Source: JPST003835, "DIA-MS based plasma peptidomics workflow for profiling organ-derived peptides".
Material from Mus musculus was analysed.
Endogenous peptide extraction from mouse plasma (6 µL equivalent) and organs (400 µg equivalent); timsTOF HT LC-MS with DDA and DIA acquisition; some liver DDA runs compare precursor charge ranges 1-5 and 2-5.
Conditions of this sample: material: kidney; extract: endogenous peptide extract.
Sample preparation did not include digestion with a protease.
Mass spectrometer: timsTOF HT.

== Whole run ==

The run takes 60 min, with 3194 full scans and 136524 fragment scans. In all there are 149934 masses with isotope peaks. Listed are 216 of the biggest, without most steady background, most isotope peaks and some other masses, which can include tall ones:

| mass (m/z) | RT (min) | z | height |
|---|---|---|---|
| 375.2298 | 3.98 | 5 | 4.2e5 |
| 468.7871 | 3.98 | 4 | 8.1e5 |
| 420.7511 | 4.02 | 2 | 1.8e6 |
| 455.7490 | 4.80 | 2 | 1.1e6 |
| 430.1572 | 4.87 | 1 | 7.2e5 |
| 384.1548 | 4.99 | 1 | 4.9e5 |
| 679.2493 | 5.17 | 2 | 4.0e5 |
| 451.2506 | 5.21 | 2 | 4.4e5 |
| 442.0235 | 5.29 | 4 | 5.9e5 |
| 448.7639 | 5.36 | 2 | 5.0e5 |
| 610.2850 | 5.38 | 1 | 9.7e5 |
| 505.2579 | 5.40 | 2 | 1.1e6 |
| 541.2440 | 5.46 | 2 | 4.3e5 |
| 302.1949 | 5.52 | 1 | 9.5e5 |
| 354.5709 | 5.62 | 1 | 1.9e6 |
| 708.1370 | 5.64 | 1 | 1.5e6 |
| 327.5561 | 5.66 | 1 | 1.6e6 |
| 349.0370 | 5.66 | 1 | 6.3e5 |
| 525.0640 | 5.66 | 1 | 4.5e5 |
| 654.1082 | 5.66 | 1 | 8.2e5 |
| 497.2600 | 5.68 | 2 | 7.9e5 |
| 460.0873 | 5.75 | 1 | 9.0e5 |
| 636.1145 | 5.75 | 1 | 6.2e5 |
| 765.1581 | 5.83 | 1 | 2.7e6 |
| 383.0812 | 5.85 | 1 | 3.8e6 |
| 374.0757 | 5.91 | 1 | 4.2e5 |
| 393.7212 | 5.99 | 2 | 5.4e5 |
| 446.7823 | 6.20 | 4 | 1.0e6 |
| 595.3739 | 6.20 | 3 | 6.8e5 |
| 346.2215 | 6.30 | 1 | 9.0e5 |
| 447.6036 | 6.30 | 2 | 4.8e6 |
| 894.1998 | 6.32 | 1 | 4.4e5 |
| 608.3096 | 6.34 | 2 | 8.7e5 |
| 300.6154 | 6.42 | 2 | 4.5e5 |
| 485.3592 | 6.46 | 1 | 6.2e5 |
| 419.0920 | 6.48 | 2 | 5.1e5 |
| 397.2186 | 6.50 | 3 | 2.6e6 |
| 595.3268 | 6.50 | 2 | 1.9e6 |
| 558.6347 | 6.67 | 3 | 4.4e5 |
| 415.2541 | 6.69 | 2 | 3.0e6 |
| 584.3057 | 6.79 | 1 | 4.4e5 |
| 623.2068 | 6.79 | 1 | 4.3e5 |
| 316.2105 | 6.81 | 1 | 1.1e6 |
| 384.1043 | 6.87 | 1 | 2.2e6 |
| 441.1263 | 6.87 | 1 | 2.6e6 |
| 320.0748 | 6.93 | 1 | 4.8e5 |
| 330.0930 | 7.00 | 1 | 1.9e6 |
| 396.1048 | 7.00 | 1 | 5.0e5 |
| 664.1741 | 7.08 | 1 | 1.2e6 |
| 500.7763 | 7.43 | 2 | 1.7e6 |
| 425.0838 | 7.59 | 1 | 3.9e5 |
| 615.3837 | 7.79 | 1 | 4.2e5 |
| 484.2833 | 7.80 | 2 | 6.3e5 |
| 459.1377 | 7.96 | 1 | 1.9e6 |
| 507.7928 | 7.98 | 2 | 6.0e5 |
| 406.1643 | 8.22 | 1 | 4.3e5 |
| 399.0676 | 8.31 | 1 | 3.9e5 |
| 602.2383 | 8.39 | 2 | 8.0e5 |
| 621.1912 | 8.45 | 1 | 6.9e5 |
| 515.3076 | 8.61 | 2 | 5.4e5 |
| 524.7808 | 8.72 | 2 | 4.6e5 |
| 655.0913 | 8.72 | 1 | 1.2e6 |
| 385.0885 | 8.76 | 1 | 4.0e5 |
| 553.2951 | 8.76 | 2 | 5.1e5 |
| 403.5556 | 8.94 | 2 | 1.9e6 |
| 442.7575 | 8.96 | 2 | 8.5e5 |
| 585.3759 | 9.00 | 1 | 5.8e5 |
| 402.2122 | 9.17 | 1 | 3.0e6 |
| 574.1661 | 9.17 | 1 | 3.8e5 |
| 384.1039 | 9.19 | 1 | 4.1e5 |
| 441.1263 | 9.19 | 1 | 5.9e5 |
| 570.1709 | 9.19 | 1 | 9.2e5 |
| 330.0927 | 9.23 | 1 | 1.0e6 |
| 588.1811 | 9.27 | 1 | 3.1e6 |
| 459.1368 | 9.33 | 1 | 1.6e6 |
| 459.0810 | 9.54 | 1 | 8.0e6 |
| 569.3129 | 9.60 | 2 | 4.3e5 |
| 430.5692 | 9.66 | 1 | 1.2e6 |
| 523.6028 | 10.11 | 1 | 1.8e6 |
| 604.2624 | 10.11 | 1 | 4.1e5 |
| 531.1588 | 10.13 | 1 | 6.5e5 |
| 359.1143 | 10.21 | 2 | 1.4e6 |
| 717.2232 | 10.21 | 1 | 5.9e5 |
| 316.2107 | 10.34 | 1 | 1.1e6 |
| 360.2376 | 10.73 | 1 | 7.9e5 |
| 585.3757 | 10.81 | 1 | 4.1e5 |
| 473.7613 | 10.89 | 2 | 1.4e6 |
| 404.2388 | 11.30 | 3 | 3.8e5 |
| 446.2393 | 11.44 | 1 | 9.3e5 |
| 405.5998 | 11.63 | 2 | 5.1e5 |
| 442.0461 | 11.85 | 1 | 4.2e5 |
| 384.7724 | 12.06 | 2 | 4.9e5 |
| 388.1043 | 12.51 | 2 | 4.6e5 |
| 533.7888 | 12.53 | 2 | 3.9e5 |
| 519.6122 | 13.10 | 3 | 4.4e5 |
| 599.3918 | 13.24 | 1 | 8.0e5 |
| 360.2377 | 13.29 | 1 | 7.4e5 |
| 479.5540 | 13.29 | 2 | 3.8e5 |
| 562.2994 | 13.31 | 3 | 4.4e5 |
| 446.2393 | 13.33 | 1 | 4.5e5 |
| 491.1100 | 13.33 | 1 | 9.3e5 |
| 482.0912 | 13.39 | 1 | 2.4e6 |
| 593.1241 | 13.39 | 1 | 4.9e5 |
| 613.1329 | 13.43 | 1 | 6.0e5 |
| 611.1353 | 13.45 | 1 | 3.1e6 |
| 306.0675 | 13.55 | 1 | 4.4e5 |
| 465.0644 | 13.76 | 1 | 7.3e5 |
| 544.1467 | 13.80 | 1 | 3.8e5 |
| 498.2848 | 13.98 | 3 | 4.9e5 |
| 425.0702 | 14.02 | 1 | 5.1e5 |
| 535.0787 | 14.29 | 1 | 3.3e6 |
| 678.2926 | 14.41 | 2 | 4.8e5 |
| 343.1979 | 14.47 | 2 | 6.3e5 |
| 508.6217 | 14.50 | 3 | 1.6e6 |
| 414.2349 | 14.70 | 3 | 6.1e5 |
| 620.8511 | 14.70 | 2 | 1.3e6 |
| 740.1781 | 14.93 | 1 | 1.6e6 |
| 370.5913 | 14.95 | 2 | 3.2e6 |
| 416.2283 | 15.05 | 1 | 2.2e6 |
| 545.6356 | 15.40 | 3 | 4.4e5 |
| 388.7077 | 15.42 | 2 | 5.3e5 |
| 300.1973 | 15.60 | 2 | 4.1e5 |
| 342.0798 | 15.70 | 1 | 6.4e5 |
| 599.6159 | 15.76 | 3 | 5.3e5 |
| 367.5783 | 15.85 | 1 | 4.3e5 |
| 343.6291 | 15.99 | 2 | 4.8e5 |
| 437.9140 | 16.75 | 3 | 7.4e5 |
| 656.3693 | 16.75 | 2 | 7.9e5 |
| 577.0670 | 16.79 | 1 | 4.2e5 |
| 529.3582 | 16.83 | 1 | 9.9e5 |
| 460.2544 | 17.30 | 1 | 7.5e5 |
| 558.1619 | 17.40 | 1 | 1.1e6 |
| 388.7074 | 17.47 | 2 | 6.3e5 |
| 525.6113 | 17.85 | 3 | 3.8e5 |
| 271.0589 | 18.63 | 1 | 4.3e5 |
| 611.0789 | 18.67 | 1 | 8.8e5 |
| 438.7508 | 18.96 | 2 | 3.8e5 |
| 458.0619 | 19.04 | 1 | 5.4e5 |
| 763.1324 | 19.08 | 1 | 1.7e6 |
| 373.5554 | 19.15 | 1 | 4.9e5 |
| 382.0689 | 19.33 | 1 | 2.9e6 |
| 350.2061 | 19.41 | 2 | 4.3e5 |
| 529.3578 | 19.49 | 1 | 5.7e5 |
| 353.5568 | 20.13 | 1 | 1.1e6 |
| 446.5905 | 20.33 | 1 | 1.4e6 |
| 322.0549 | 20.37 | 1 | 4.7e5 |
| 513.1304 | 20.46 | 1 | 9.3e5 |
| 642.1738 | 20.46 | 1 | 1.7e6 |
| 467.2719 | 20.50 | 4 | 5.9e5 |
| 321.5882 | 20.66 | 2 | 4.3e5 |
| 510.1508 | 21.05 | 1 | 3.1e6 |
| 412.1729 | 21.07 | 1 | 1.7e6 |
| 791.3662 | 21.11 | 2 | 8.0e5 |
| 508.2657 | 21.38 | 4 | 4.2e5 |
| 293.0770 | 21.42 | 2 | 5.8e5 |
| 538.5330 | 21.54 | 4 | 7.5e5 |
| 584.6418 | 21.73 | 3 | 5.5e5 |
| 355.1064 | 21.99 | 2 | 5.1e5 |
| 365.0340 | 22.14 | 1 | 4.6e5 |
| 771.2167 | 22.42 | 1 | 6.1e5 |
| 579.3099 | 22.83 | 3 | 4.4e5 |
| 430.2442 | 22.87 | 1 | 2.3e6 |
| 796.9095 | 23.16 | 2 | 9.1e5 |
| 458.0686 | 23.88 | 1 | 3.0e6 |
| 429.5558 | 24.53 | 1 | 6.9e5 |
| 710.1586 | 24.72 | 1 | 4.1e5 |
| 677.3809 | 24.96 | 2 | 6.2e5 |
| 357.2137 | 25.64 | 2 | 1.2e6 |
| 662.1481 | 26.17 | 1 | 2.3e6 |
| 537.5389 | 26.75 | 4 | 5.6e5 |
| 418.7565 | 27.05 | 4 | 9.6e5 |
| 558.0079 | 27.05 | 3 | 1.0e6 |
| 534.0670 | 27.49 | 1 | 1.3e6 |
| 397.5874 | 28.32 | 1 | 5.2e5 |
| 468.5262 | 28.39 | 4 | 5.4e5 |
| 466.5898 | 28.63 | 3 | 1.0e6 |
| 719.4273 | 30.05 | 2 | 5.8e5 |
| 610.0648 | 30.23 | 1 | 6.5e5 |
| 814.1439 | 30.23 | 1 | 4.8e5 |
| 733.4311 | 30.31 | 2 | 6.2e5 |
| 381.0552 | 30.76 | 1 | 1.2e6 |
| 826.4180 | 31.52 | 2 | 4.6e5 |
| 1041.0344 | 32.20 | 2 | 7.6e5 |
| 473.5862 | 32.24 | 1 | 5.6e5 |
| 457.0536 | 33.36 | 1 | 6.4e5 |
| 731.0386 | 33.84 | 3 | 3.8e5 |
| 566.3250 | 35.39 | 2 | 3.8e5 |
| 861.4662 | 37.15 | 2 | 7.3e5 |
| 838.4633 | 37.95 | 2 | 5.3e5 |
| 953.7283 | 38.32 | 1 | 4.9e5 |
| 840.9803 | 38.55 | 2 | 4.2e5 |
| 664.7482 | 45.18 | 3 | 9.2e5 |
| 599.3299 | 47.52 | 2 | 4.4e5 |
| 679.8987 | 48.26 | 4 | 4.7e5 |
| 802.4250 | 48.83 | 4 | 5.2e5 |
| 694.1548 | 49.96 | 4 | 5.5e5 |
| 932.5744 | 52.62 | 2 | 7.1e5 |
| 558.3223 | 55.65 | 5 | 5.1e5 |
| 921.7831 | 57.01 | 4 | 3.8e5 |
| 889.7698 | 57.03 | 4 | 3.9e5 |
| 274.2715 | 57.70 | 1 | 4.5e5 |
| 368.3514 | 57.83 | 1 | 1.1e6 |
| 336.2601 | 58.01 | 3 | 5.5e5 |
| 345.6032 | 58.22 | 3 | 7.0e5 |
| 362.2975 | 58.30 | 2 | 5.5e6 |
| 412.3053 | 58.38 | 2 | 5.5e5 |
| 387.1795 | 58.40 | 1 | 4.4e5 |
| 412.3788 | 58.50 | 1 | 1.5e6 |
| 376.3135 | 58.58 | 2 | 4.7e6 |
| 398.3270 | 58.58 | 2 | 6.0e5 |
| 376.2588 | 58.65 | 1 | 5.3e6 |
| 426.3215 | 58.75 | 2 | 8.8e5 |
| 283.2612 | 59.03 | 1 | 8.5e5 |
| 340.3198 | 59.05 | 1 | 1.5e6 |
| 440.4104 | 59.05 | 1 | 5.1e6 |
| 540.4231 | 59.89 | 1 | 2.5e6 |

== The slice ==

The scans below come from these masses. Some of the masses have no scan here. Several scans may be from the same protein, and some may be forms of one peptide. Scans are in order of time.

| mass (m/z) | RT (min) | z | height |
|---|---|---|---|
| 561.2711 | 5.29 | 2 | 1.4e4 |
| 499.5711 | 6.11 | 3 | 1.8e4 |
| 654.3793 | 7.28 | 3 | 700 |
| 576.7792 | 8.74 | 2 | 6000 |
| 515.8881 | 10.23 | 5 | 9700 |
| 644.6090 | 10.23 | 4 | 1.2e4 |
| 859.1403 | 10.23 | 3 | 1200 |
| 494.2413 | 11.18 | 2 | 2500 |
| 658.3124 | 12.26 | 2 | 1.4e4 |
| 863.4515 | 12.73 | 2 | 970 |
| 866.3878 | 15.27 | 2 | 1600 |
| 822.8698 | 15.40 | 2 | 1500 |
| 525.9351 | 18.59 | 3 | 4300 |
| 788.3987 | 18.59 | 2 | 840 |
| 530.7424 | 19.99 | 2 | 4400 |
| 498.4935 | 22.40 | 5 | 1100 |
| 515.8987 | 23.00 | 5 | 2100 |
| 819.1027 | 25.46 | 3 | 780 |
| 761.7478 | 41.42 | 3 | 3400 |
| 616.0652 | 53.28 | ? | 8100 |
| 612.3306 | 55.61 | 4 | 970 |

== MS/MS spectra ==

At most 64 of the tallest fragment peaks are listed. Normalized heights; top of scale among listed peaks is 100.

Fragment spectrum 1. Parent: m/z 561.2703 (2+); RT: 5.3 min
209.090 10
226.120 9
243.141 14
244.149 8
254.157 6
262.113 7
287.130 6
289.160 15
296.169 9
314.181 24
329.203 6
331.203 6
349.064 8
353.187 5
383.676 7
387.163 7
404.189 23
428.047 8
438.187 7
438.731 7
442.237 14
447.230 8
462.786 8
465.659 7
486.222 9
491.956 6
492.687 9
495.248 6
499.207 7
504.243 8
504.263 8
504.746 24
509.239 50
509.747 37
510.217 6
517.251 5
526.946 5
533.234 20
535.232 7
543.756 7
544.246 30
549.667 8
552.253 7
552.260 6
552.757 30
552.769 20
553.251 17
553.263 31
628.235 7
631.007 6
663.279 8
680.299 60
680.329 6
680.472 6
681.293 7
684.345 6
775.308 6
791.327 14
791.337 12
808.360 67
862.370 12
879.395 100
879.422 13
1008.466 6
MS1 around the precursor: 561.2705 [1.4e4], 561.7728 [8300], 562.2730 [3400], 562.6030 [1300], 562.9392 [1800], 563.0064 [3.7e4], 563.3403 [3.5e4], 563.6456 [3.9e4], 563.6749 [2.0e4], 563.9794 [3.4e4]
Peaks accounted for:
ion	m/z
y2	289.160
y3	404.189
y4	533.234
y5	680.299
y6	808.360
y7	879.395
y8 2+	504.243
b2	243.141
b3	314.181
b4	442.237
b8 2+	495.248
y3-NH3	387.163
y5-NH3	663.279
y6-NH3	791.327
y7-NH3	862.370
b2-NH3	226.120
b3-H2O	296.169
precursor-H2O 2+	552.260
precursor-NH3 2+	552.757
precursor-NH3 2+ isotope	553.263
Best hit: NKAQFEDRN [firm]

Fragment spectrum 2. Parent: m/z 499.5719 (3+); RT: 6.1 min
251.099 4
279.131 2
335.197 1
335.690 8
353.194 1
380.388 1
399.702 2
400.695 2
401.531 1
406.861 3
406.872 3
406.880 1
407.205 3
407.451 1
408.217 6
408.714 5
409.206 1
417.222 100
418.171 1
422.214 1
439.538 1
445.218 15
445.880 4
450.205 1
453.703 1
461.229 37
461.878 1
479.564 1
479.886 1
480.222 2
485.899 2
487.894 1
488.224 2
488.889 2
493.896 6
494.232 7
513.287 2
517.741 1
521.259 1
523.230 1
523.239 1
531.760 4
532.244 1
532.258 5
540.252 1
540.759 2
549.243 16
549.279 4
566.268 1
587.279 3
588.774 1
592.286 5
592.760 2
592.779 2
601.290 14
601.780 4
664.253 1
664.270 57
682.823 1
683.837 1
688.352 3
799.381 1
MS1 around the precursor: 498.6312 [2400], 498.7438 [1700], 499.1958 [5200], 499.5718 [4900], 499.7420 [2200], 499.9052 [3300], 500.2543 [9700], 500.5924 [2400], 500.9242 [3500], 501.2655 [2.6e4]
Peaks accounted for:
ion	m/z
y2	279.131
y4	549.279
y5 2+	353.194
y6 2+	417.222
y8 2+	531.760
y9 3+	406.872
y10 3+	461.229
b4	549.243
b5	664.270
y4-NH3	532.258
y5-NH3	688.352
y6-NH3 2+	408.714
y9-NH3 2+	601.290
y10-NH3 2+	682.823
b3-NH3	418.171
b8-NH3 2+	523.230
a3	407.205
precursor-NH3 3+	493.896
precursor-NH3 3+ isotope	494.232
Best hit: DYRNDQRNRPY [firm]

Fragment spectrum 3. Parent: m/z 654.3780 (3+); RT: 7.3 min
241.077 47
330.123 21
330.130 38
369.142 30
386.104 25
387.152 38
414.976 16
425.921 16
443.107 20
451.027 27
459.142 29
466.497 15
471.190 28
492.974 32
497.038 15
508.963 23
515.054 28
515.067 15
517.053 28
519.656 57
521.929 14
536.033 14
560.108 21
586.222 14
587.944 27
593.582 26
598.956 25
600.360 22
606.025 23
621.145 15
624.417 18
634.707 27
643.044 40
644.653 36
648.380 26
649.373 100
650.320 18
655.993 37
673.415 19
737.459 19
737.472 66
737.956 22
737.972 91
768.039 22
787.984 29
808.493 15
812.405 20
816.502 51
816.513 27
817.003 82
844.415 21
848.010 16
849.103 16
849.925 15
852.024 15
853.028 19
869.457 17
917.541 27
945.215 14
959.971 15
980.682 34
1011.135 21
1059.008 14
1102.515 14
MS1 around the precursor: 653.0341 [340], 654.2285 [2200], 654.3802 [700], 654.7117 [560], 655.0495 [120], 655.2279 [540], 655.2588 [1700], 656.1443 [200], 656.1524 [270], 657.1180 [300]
Peaks accounted for:
ion	m/z
y8	980.682
y11 2+	624.417
y13 2+	737.472
y14 2+	787.984
y15 2+	816.502
y16 2+	852.024
b3	330.130
b4	387.152
b2-H2O	241.077
b4-H2O	369.142
precursor-H2O 3+	648.380
y13 2+ isotope	737.972
y15 2+ isotope	817.003
Best hit: [Acetyl]-SEAGTPEGPIKKKRPPVK [good]

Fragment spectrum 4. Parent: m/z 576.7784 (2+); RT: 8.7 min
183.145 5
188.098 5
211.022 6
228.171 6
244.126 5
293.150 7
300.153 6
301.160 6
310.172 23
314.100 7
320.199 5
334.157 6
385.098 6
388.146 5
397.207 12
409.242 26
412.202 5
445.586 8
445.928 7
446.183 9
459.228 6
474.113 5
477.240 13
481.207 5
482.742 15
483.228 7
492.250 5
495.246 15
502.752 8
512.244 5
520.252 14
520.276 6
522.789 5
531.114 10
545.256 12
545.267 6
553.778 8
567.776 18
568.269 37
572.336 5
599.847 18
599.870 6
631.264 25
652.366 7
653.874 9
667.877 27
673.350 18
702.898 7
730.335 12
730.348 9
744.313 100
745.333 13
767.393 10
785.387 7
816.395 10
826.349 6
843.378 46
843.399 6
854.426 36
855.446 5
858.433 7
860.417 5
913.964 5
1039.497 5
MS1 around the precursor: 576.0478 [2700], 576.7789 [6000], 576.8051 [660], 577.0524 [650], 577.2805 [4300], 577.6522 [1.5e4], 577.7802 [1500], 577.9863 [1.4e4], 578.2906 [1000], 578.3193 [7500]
Peaks accounted for:
ion	m/z
y2	310.172
y3	409.242
y5	652.366
y6	767.393
y7	854.426
y9	1039.497
y9 2+	520.252
b7	744.313
b8	843.378
y2-NH3	293.150
y8-H2O 2+	482.742
y8-NH3 2+	483.228
b8-NH3	826.349
b9-H2O 2+	477.240
precursor-H2O 2+	567.776
precursor-NH3 2+	568.269
internal-VK	228.171
internal-DK	244.126
internal-GQSD	388.146
internal-SDKD	446.183
Best hit: [Acetyl]-AGQSDKDVKY [firm]

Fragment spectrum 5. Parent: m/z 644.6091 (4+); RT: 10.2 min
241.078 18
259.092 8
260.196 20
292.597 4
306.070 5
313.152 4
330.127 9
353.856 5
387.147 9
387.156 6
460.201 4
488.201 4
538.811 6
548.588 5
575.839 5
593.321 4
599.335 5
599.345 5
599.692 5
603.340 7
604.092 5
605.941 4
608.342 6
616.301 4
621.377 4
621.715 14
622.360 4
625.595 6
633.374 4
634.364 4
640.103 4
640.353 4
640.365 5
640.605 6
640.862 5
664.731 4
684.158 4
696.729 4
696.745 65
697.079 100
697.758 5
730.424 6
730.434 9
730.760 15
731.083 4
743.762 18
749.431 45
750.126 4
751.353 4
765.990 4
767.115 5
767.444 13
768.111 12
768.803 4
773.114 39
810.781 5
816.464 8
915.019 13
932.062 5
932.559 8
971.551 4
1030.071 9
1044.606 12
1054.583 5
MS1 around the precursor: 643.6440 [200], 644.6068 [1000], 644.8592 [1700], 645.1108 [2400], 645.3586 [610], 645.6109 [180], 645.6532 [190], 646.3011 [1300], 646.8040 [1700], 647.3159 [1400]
Compared with scan 3, the neutral mass is about 614.30 Da heavier. Shared peaks include scan 3's b3 and b4. Moved by the same mass, divided by the ion's charge: that scan's y13 2+ to 1044.606 (y18 2+ here).
Peaks accounted for:
ion	m/z
y2	260.196
y9	1054.583
y16 3+	621.377
y18 2+	1044.606
y18 3+	696.745
y19 3+	730.424
y20 3+	749.431
y21 3+	773.114
b2	259.092
b3	330.127
b4	387.147
b5	488.201
b2-H2O	241.078
a5	460.201
precursor-H2O 4+	640.103
precursor-NH3 4+	640.353
precursor-NH3 4+ isotope	640.605
y18 3+ isotope	697.079
Best hit: [Acetyl]-SEAGTPEGPIKKKRPPVKEEDLK [good]

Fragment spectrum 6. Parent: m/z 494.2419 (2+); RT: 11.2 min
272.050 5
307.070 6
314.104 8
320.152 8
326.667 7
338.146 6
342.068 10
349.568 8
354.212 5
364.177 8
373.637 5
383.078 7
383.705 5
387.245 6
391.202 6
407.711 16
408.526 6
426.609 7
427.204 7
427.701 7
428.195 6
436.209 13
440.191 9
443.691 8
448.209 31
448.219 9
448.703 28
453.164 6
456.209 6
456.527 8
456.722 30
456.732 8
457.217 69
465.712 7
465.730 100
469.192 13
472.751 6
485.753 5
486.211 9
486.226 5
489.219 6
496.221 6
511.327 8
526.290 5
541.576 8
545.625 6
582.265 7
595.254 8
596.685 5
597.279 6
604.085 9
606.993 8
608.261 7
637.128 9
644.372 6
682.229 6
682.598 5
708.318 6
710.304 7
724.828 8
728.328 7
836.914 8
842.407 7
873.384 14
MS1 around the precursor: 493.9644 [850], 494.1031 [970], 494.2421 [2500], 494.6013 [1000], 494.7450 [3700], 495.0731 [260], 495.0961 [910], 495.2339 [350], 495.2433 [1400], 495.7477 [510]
Peaks accounted for:
ion	m/z
y3	391.202
b3	338.146
b4	469.192
b5	597.279
b6	728.328
b6-H2O	710.304
Best hit: HEAMKMLQ [fair]

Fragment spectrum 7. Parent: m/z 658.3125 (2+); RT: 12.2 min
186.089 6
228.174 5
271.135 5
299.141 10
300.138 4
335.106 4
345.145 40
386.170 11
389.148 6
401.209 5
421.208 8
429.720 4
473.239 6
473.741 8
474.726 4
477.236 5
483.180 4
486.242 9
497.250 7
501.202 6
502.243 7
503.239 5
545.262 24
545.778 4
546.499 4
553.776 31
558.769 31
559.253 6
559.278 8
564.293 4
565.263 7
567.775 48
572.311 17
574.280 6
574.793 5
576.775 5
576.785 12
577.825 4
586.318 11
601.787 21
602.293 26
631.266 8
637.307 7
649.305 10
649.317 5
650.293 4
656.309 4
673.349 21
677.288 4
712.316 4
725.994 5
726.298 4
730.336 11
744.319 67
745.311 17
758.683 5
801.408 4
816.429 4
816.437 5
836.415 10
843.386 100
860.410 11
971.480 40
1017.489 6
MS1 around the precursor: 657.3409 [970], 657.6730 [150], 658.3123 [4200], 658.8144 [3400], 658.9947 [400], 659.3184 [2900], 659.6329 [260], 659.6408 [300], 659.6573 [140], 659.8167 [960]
Compared with scan 4, this peptide measures about 163.07 Da heavier. Shared peaks include that scan's b7 and b8. Shifted by that mass, divided by the ion's charge: that scan's y2 to 473.239 (y3 here), y3 to 572.311 (y4 here), y7 to 1017.489 (y8 here), y9 2+ to 601.787 (y10 2+ here).
Peaks accounted for:
ion	m/z
y2	345.145
y3	473.239
y4	572.311
y8	1017.489
y10 2+	601.787
b3	299.141
b4	386.170
b5	501.202
b7	744.319
b8	843.386
b9	971.480
b9 2+	486.242
b10 2+	567.775
b5-H2O	483.180
b7-H2O	726.298
b9-H2O 2+	477.236
b10-H2O 2+	558.769
b10-NH3 2+	559.253
a3	271.135
precursor-H2O 2+	649.305
internal-GQ	186.089
y10 2+ isotope	602.293
Best hit: [Acetyl]-AGQSDKDVKYY [firm]

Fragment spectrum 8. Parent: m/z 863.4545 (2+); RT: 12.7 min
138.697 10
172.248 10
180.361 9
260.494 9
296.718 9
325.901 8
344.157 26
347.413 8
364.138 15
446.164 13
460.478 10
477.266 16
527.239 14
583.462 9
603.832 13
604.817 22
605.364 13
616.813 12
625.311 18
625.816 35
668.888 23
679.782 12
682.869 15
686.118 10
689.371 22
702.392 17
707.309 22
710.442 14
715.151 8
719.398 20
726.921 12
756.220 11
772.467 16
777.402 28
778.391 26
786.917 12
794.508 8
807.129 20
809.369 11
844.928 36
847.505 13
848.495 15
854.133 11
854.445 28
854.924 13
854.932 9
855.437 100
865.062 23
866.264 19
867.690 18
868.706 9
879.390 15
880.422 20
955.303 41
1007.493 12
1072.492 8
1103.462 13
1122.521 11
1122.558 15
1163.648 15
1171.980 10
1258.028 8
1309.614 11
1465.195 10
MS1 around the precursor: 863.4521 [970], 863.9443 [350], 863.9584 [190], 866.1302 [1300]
Peaks accounted for:
ion	m/z
y7	879.390
y8	1007.493
y10 2+	625.311
b4	477.266
b5	605.364
b6	719.398
b7	847.505
y10-NH3 2+	616.813
b6-NH3	702.392
precursor-H2O 2+	854.445
precursor-NH3 2+	854.932
Best hit: SYLLKNKAQFEDRN [fair]

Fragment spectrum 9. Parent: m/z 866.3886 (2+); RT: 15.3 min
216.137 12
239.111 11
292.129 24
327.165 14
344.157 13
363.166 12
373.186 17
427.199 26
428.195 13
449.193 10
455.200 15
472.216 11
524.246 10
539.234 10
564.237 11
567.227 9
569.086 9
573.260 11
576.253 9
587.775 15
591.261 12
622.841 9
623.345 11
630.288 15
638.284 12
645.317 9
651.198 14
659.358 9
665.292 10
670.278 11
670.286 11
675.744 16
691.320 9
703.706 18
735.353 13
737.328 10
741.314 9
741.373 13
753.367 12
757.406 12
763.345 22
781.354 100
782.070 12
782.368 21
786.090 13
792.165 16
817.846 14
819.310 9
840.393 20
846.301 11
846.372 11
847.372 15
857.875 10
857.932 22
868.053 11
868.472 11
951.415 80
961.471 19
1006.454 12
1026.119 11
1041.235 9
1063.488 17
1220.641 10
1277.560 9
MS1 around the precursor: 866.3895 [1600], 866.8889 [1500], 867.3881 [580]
Peaks accounted for:
ion	m/z
y4	449.193
y9	951.415
y12	1277.560
b3	292.129
b4	455.200
b7	781.354
b10	1063.488
y3-H2O	344.157
b7-H2O	763.345
a4	427.199
precursor-NH3 2+	857.875
internal-PTQ	327.165
Best hit: YGAYPTQPGQGYSQQS [good]

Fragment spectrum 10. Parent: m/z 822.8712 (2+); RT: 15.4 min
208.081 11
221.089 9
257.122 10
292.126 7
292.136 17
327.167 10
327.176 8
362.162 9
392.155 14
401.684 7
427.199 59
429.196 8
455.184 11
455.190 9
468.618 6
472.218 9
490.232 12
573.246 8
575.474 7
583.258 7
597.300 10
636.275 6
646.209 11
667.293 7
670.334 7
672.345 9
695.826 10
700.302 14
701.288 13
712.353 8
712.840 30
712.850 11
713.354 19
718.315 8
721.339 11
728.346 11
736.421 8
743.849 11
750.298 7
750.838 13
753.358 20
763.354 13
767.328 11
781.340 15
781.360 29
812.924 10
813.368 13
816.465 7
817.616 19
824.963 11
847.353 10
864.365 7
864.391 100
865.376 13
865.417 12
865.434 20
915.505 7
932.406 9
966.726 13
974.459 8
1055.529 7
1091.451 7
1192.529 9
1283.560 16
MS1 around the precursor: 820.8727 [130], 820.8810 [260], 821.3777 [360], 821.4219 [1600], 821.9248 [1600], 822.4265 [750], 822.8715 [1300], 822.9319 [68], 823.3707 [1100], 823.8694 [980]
Against scan 9, this peptide measures about 87.03 Da lighter. The peaks in common include that scan's b3, b4 and b7. Moved by the same mass: that scan's y4 to 362.162 (y3 here), y9 to 864.391 (y8 here).
Peaks accounted for:
ion	m/z
y3	362.162
y7	767.328
y8	864.391
b2	221.089
b3	292.126
b4	455.190
b7	781.360
b12	1283.560
y2-H2O	257.122
y7-NH3	750.298
y8-NH3	847.353
b7-H2O	763.354
internal-PTQ	327.167
Best hit: YGAYPTQPGQGYSQQ [good]

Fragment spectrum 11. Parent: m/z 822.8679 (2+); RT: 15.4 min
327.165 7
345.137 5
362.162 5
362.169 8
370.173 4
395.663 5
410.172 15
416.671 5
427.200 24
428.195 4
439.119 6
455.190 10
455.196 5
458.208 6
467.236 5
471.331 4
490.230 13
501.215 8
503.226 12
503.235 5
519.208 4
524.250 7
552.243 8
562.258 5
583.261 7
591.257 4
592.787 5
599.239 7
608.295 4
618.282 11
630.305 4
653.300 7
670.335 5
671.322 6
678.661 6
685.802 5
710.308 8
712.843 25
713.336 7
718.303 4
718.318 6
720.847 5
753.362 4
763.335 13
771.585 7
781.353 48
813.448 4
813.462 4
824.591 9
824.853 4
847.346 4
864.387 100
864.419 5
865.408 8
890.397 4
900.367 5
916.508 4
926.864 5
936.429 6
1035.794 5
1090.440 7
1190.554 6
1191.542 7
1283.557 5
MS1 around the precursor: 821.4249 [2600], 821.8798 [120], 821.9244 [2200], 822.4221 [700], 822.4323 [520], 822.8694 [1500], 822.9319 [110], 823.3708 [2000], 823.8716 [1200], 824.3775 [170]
Same precursor as scan 10 and at about the same time. Shared peaks include scan 10's b4, b7, b12, y3 and y8.
Peaks accounted for:
ion	m/z
y3	362.169
y6	710.308
y8	864.387
y11	1190.554
b4	455.190
b5	552.243
b6	653.300
b7	781.353
b12	1283.557
y3-NH3	345.137
y8-NH3	847.346
b7-H2O	763.335
a4	427.200
a5	524.250
a7	753.362
internal-PTQ	327.165
internal-YPTQ	490.230
internal-PGQGY	503.226
Best hit: YGAYPTQPGQGYSQQ [good]

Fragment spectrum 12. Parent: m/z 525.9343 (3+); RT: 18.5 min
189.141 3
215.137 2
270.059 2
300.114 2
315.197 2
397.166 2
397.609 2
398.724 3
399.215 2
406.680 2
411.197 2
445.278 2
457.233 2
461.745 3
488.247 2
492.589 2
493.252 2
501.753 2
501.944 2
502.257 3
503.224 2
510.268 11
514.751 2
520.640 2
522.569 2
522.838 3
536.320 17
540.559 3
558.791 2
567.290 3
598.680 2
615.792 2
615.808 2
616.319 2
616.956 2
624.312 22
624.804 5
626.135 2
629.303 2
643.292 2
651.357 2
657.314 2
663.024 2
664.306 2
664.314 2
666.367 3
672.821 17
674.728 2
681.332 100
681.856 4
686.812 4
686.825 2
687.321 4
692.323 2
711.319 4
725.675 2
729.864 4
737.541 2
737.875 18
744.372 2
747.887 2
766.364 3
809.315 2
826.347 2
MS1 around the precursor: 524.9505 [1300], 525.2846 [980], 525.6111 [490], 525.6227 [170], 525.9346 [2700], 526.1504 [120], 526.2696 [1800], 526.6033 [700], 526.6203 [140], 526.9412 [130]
Peaks accounted for:
ion	m/z
y4	536.320
y7 2+	461.745
y8 2+	510.268
y9 2+	567.290
y10 2+	624.312
y11 2+	681.332
y12 2+	737.875
b2	215.137
y8-NH3 2+	501.753
y10-NH3 2+	615.792
y11-NH3 2+	672.821
Best hit: TLNNNPRDDFTLR [firm]

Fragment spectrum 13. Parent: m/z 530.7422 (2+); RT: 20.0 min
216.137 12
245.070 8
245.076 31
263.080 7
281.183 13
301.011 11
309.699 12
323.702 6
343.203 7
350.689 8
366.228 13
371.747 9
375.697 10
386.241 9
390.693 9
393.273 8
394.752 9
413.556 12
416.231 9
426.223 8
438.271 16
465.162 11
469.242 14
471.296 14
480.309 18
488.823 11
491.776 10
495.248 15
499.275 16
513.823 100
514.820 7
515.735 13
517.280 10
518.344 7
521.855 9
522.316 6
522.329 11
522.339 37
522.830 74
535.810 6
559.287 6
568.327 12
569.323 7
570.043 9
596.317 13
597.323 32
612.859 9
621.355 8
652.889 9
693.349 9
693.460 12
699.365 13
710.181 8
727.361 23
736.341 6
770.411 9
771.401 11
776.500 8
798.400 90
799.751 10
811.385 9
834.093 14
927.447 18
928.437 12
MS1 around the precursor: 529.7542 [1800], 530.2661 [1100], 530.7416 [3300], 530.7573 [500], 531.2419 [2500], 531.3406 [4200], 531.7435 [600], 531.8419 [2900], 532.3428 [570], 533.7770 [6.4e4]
Peaks accounted for:
ion	m/z
y4	465.162
b4	596.317
b5	727.361
b6	798.400
b7	927.447
y2-H2O	245.076
b3-NH3	416.231
b6-H2O 2+	390.693
a4	568.327
a5	699.365
Best hit: YRLYMAED [fair]

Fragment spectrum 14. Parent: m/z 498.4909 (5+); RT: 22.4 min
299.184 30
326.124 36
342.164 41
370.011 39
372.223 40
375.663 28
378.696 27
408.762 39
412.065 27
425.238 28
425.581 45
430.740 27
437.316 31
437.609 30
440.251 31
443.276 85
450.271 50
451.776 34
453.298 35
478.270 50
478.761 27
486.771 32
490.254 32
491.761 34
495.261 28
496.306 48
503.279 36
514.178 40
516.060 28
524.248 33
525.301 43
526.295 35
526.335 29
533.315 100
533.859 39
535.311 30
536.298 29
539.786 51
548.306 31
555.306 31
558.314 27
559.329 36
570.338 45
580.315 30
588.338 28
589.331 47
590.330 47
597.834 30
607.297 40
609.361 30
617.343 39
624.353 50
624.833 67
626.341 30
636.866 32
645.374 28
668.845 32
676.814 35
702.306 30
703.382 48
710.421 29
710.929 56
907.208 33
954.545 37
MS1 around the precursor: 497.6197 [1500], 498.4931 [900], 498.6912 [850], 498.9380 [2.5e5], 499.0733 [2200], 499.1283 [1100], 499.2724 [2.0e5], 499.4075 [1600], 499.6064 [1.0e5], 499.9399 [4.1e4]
Peaks accounted for:
ion	m/z
y7 2+	451.776
y8 2+	533.315
y11 2+	710.421
b3	490.254
b8 2+	478.761
b9 2+	535.311
y4-H2O	570.338
y9-H2O 2+	588.338
y10-NH3 2+	645.374
b9-H2O 2+	526.295
Best hit: RWFGKPSPLLLQYSVKEKRR [good]

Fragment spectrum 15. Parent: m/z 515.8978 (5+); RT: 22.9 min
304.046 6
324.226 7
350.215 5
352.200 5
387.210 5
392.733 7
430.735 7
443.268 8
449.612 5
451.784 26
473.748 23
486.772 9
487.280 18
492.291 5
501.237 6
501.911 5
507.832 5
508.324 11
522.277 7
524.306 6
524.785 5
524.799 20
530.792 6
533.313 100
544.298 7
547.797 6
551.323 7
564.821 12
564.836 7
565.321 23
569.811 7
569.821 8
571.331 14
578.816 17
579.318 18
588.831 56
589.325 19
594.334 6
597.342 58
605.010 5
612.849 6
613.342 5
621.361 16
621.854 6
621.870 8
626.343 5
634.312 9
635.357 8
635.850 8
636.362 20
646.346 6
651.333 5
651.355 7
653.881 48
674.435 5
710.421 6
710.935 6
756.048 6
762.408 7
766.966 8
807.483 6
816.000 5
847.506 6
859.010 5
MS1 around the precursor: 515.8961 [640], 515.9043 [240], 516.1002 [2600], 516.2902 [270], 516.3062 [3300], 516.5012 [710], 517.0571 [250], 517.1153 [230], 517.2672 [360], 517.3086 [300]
Compared with scan 14, the neutral mass is about 87.03 Da heavier. Shared peaks include scan 14's y7 2+, y8 2+ and y11 2+. Shifted by that mass, divided by the ion's charge: scan 14's b8 2+ to 522.277 (b9 2+ here), b9 2+ to 578.816 (b10 2+ here).
Peaks accounted for:
ion	m/z
y7 2+	451.784
y8 2+	533.313
y9 2+	597.342
y10 2+	653.881
y11 2+	710.421
y12 2+	766.966
y14 2+	859.010
b5	634.312
b6	762.408
b8 2+	473.748
b9 2+	522.277
b10 2+	578.816
b11 2+	635.357
y4-NH3	571.331
y5-NH3 2+	350.215
y7-NH3 2+	443.268
y8-H2O 2+	524.306
y8-NH3 2+	524.799
y9-NH3 2+	588.831
b10-H2O 2+	569.811
internal-PLL	324.226
b10 2+ isotope	579.318
Best hit: SRWFGKPSPLLLQYSVKEKRR [firm]

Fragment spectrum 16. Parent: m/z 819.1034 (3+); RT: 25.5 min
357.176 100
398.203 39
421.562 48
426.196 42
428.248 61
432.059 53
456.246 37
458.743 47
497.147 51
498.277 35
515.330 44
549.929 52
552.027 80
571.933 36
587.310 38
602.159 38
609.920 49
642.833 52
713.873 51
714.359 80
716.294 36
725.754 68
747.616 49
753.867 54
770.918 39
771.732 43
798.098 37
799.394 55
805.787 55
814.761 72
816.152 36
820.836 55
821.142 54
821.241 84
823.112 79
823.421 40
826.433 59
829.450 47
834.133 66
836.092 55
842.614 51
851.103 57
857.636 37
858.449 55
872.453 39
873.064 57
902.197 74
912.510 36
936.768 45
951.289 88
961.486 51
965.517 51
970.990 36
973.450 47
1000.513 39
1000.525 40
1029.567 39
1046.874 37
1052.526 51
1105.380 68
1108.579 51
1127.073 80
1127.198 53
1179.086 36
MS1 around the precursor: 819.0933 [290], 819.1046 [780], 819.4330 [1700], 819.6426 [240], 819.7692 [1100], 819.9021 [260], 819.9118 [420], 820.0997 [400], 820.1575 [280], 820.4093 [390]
Peaks accounted for:
ion	m/z
y9 2+	458.743
y10	1029.567
y16 2+	829.450
y20 2+	1000.525
b3	357.176
b4	456.246
b12 2+	642.833
b14 2+	713.873
b22 2+	1127.073
a4	428.248
Best hit: LENVAAAETEKQAALAQGRAETLA [good]

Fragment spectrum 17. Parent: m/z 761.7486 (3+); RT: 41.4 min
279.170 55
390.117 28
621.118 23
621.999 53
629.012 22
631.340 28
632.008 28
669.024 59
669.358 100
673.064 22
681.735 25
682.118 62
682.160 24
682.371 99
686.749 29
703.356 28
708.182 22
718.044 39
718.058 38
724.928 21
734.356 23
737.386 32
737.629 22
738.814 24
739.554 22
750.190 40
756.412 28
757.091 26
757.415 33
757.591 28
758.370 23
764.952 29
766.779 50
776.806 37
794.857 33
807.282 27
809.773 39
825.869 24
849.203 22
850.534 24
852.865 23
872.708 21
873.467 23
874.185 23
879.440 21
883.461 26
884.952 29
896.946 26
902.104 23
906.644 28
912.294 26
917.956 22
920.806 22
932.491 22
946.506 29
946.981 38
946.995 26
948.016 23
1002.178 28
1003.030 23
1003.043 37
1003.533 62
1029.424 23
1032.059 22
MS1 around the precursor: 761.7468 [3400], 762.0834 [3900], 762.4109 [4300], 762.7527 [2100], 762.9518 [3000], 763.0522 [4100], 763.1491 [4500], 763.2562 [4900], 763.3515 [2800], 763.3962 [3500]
Peaks accounted for: -
Best hit: no confident match

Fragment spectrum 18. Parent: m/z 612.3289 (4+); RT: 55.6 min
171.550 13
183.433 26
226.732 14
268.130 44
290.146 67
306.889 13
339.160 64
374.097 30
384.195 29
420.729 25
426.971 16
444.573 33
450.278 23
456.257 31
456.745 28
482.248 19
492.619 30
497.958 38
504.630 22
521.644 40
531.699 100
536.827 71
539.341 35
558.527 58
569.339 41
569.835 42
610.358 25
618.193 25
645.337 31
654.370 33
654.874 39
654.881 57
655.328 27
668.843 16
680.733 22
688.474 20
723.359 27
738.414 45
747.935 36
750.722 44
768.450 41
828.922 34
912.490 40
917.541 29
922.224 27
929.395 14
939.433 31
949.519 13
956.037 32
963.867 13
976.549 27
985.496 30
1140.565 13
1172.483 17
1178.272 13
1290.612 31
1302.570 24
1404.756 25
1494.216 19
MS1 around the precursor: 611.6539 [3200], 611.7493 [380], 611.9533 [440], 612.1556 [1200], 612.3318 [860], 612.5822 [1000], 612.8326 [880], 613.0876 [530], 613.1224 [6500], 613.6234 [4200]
Peaks accounted for: -
Best hit: none found

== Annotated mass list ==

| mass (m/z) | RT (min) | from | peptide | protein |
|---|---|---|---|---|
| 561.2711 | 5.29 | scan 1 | NKAQFEDRN | Dpy30 |
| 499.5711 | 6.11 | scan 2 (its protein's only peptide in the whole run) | DYRNDQRNRPY | Taf15 (rests on one peptide) |
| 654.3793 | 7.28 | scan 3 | [Acetyl]-SEAGTPEGPIKKKRPPVK | Mustn1 |
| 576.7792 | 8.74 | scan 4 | [Acetyl]-AGQSDKDVKY | Cyb5a |
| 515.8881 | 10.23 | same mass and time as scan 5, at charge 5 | [Acetyl]-SEAGTPEGPIKKKRPPVKEEDLK | Mustn1 |
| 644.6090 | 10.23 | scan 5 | [Acetyl]-SEAGTPEGPIKKKRPPVKEEDLK | Mustn1 |
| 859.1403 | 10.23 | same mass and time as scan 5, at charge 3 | [Acetyl]-SEAGTPEGPIKKKRPPVKEEDLK | Mustn1 |
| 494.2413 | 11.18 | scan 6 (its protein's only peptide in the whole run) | HEAMKMLQ (uncertain) | Uba1, if the peptide is right (rests on one peptide) |
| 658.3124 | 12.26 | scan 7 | [Acetyl]-AGQSDKDVKYY | Cyb5a |
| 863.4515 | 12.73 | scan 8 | SYLLKNKAQFEDRN (uncertain) | Dpy30, if the peptide is right |
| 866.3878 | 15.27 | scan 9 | YGAYPTQPGQGYSQQS | Fus |
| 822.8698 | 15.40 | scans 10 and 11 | YGAYPTQPGQGYSQQ | Fus |
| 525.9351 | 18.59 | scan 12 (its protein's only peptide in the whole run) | TLNNNPRDDFTLR | Susd2 (rests on one peptide) |
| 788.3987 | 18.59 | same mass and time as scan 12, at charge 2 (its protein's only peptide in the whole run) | TLNNNPRDDFTLR | Susd2 (rests on one peptide) |
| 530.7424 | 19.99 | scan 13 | YRLYMAED (uncertain) | Cyb5a, if the peptide is right |
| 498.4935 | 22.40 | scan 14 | RWFGKPSPLLLQYSVKEKRR | Pcgf1 |
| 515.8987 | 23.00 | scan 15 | SRWFGKPSPLLLQYSVKEKRR | Pcgf1 |
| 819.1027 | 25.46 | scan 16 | LENVAAAETEKQAALAQGRAETLA | Fhod1 |
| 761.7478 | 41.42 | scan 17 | unknown | - |
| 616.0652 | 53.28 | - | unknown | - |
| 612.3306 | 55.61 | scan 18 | unknown | - |

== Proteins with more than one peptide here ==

- Scans 3 and 5: 2 peptides of Musculoskeletal embryonic nuclear protein 1 (Mustn1, Q99JI1). These scans cover residues 2-24 of its 82 residues.
- Scans 4 and 7: 2 peptides of Cytochrome b5 (Cyb5a, P56395). These scans cover residues 2-12 of its 134 residues. Scan 13 may belong here too.
- Scans 9, 10 and 11: 2 peptides of RNA-binding protein FUS (Fus, P56959). These scans cover residues 14-29 of its 518 residues.
- Scans 14 and 15: 2 peptides of Polycomb group RING finger protein 1 (Pcgf1, Q8R023). These scans cover residues 239-259 of its 259 residues.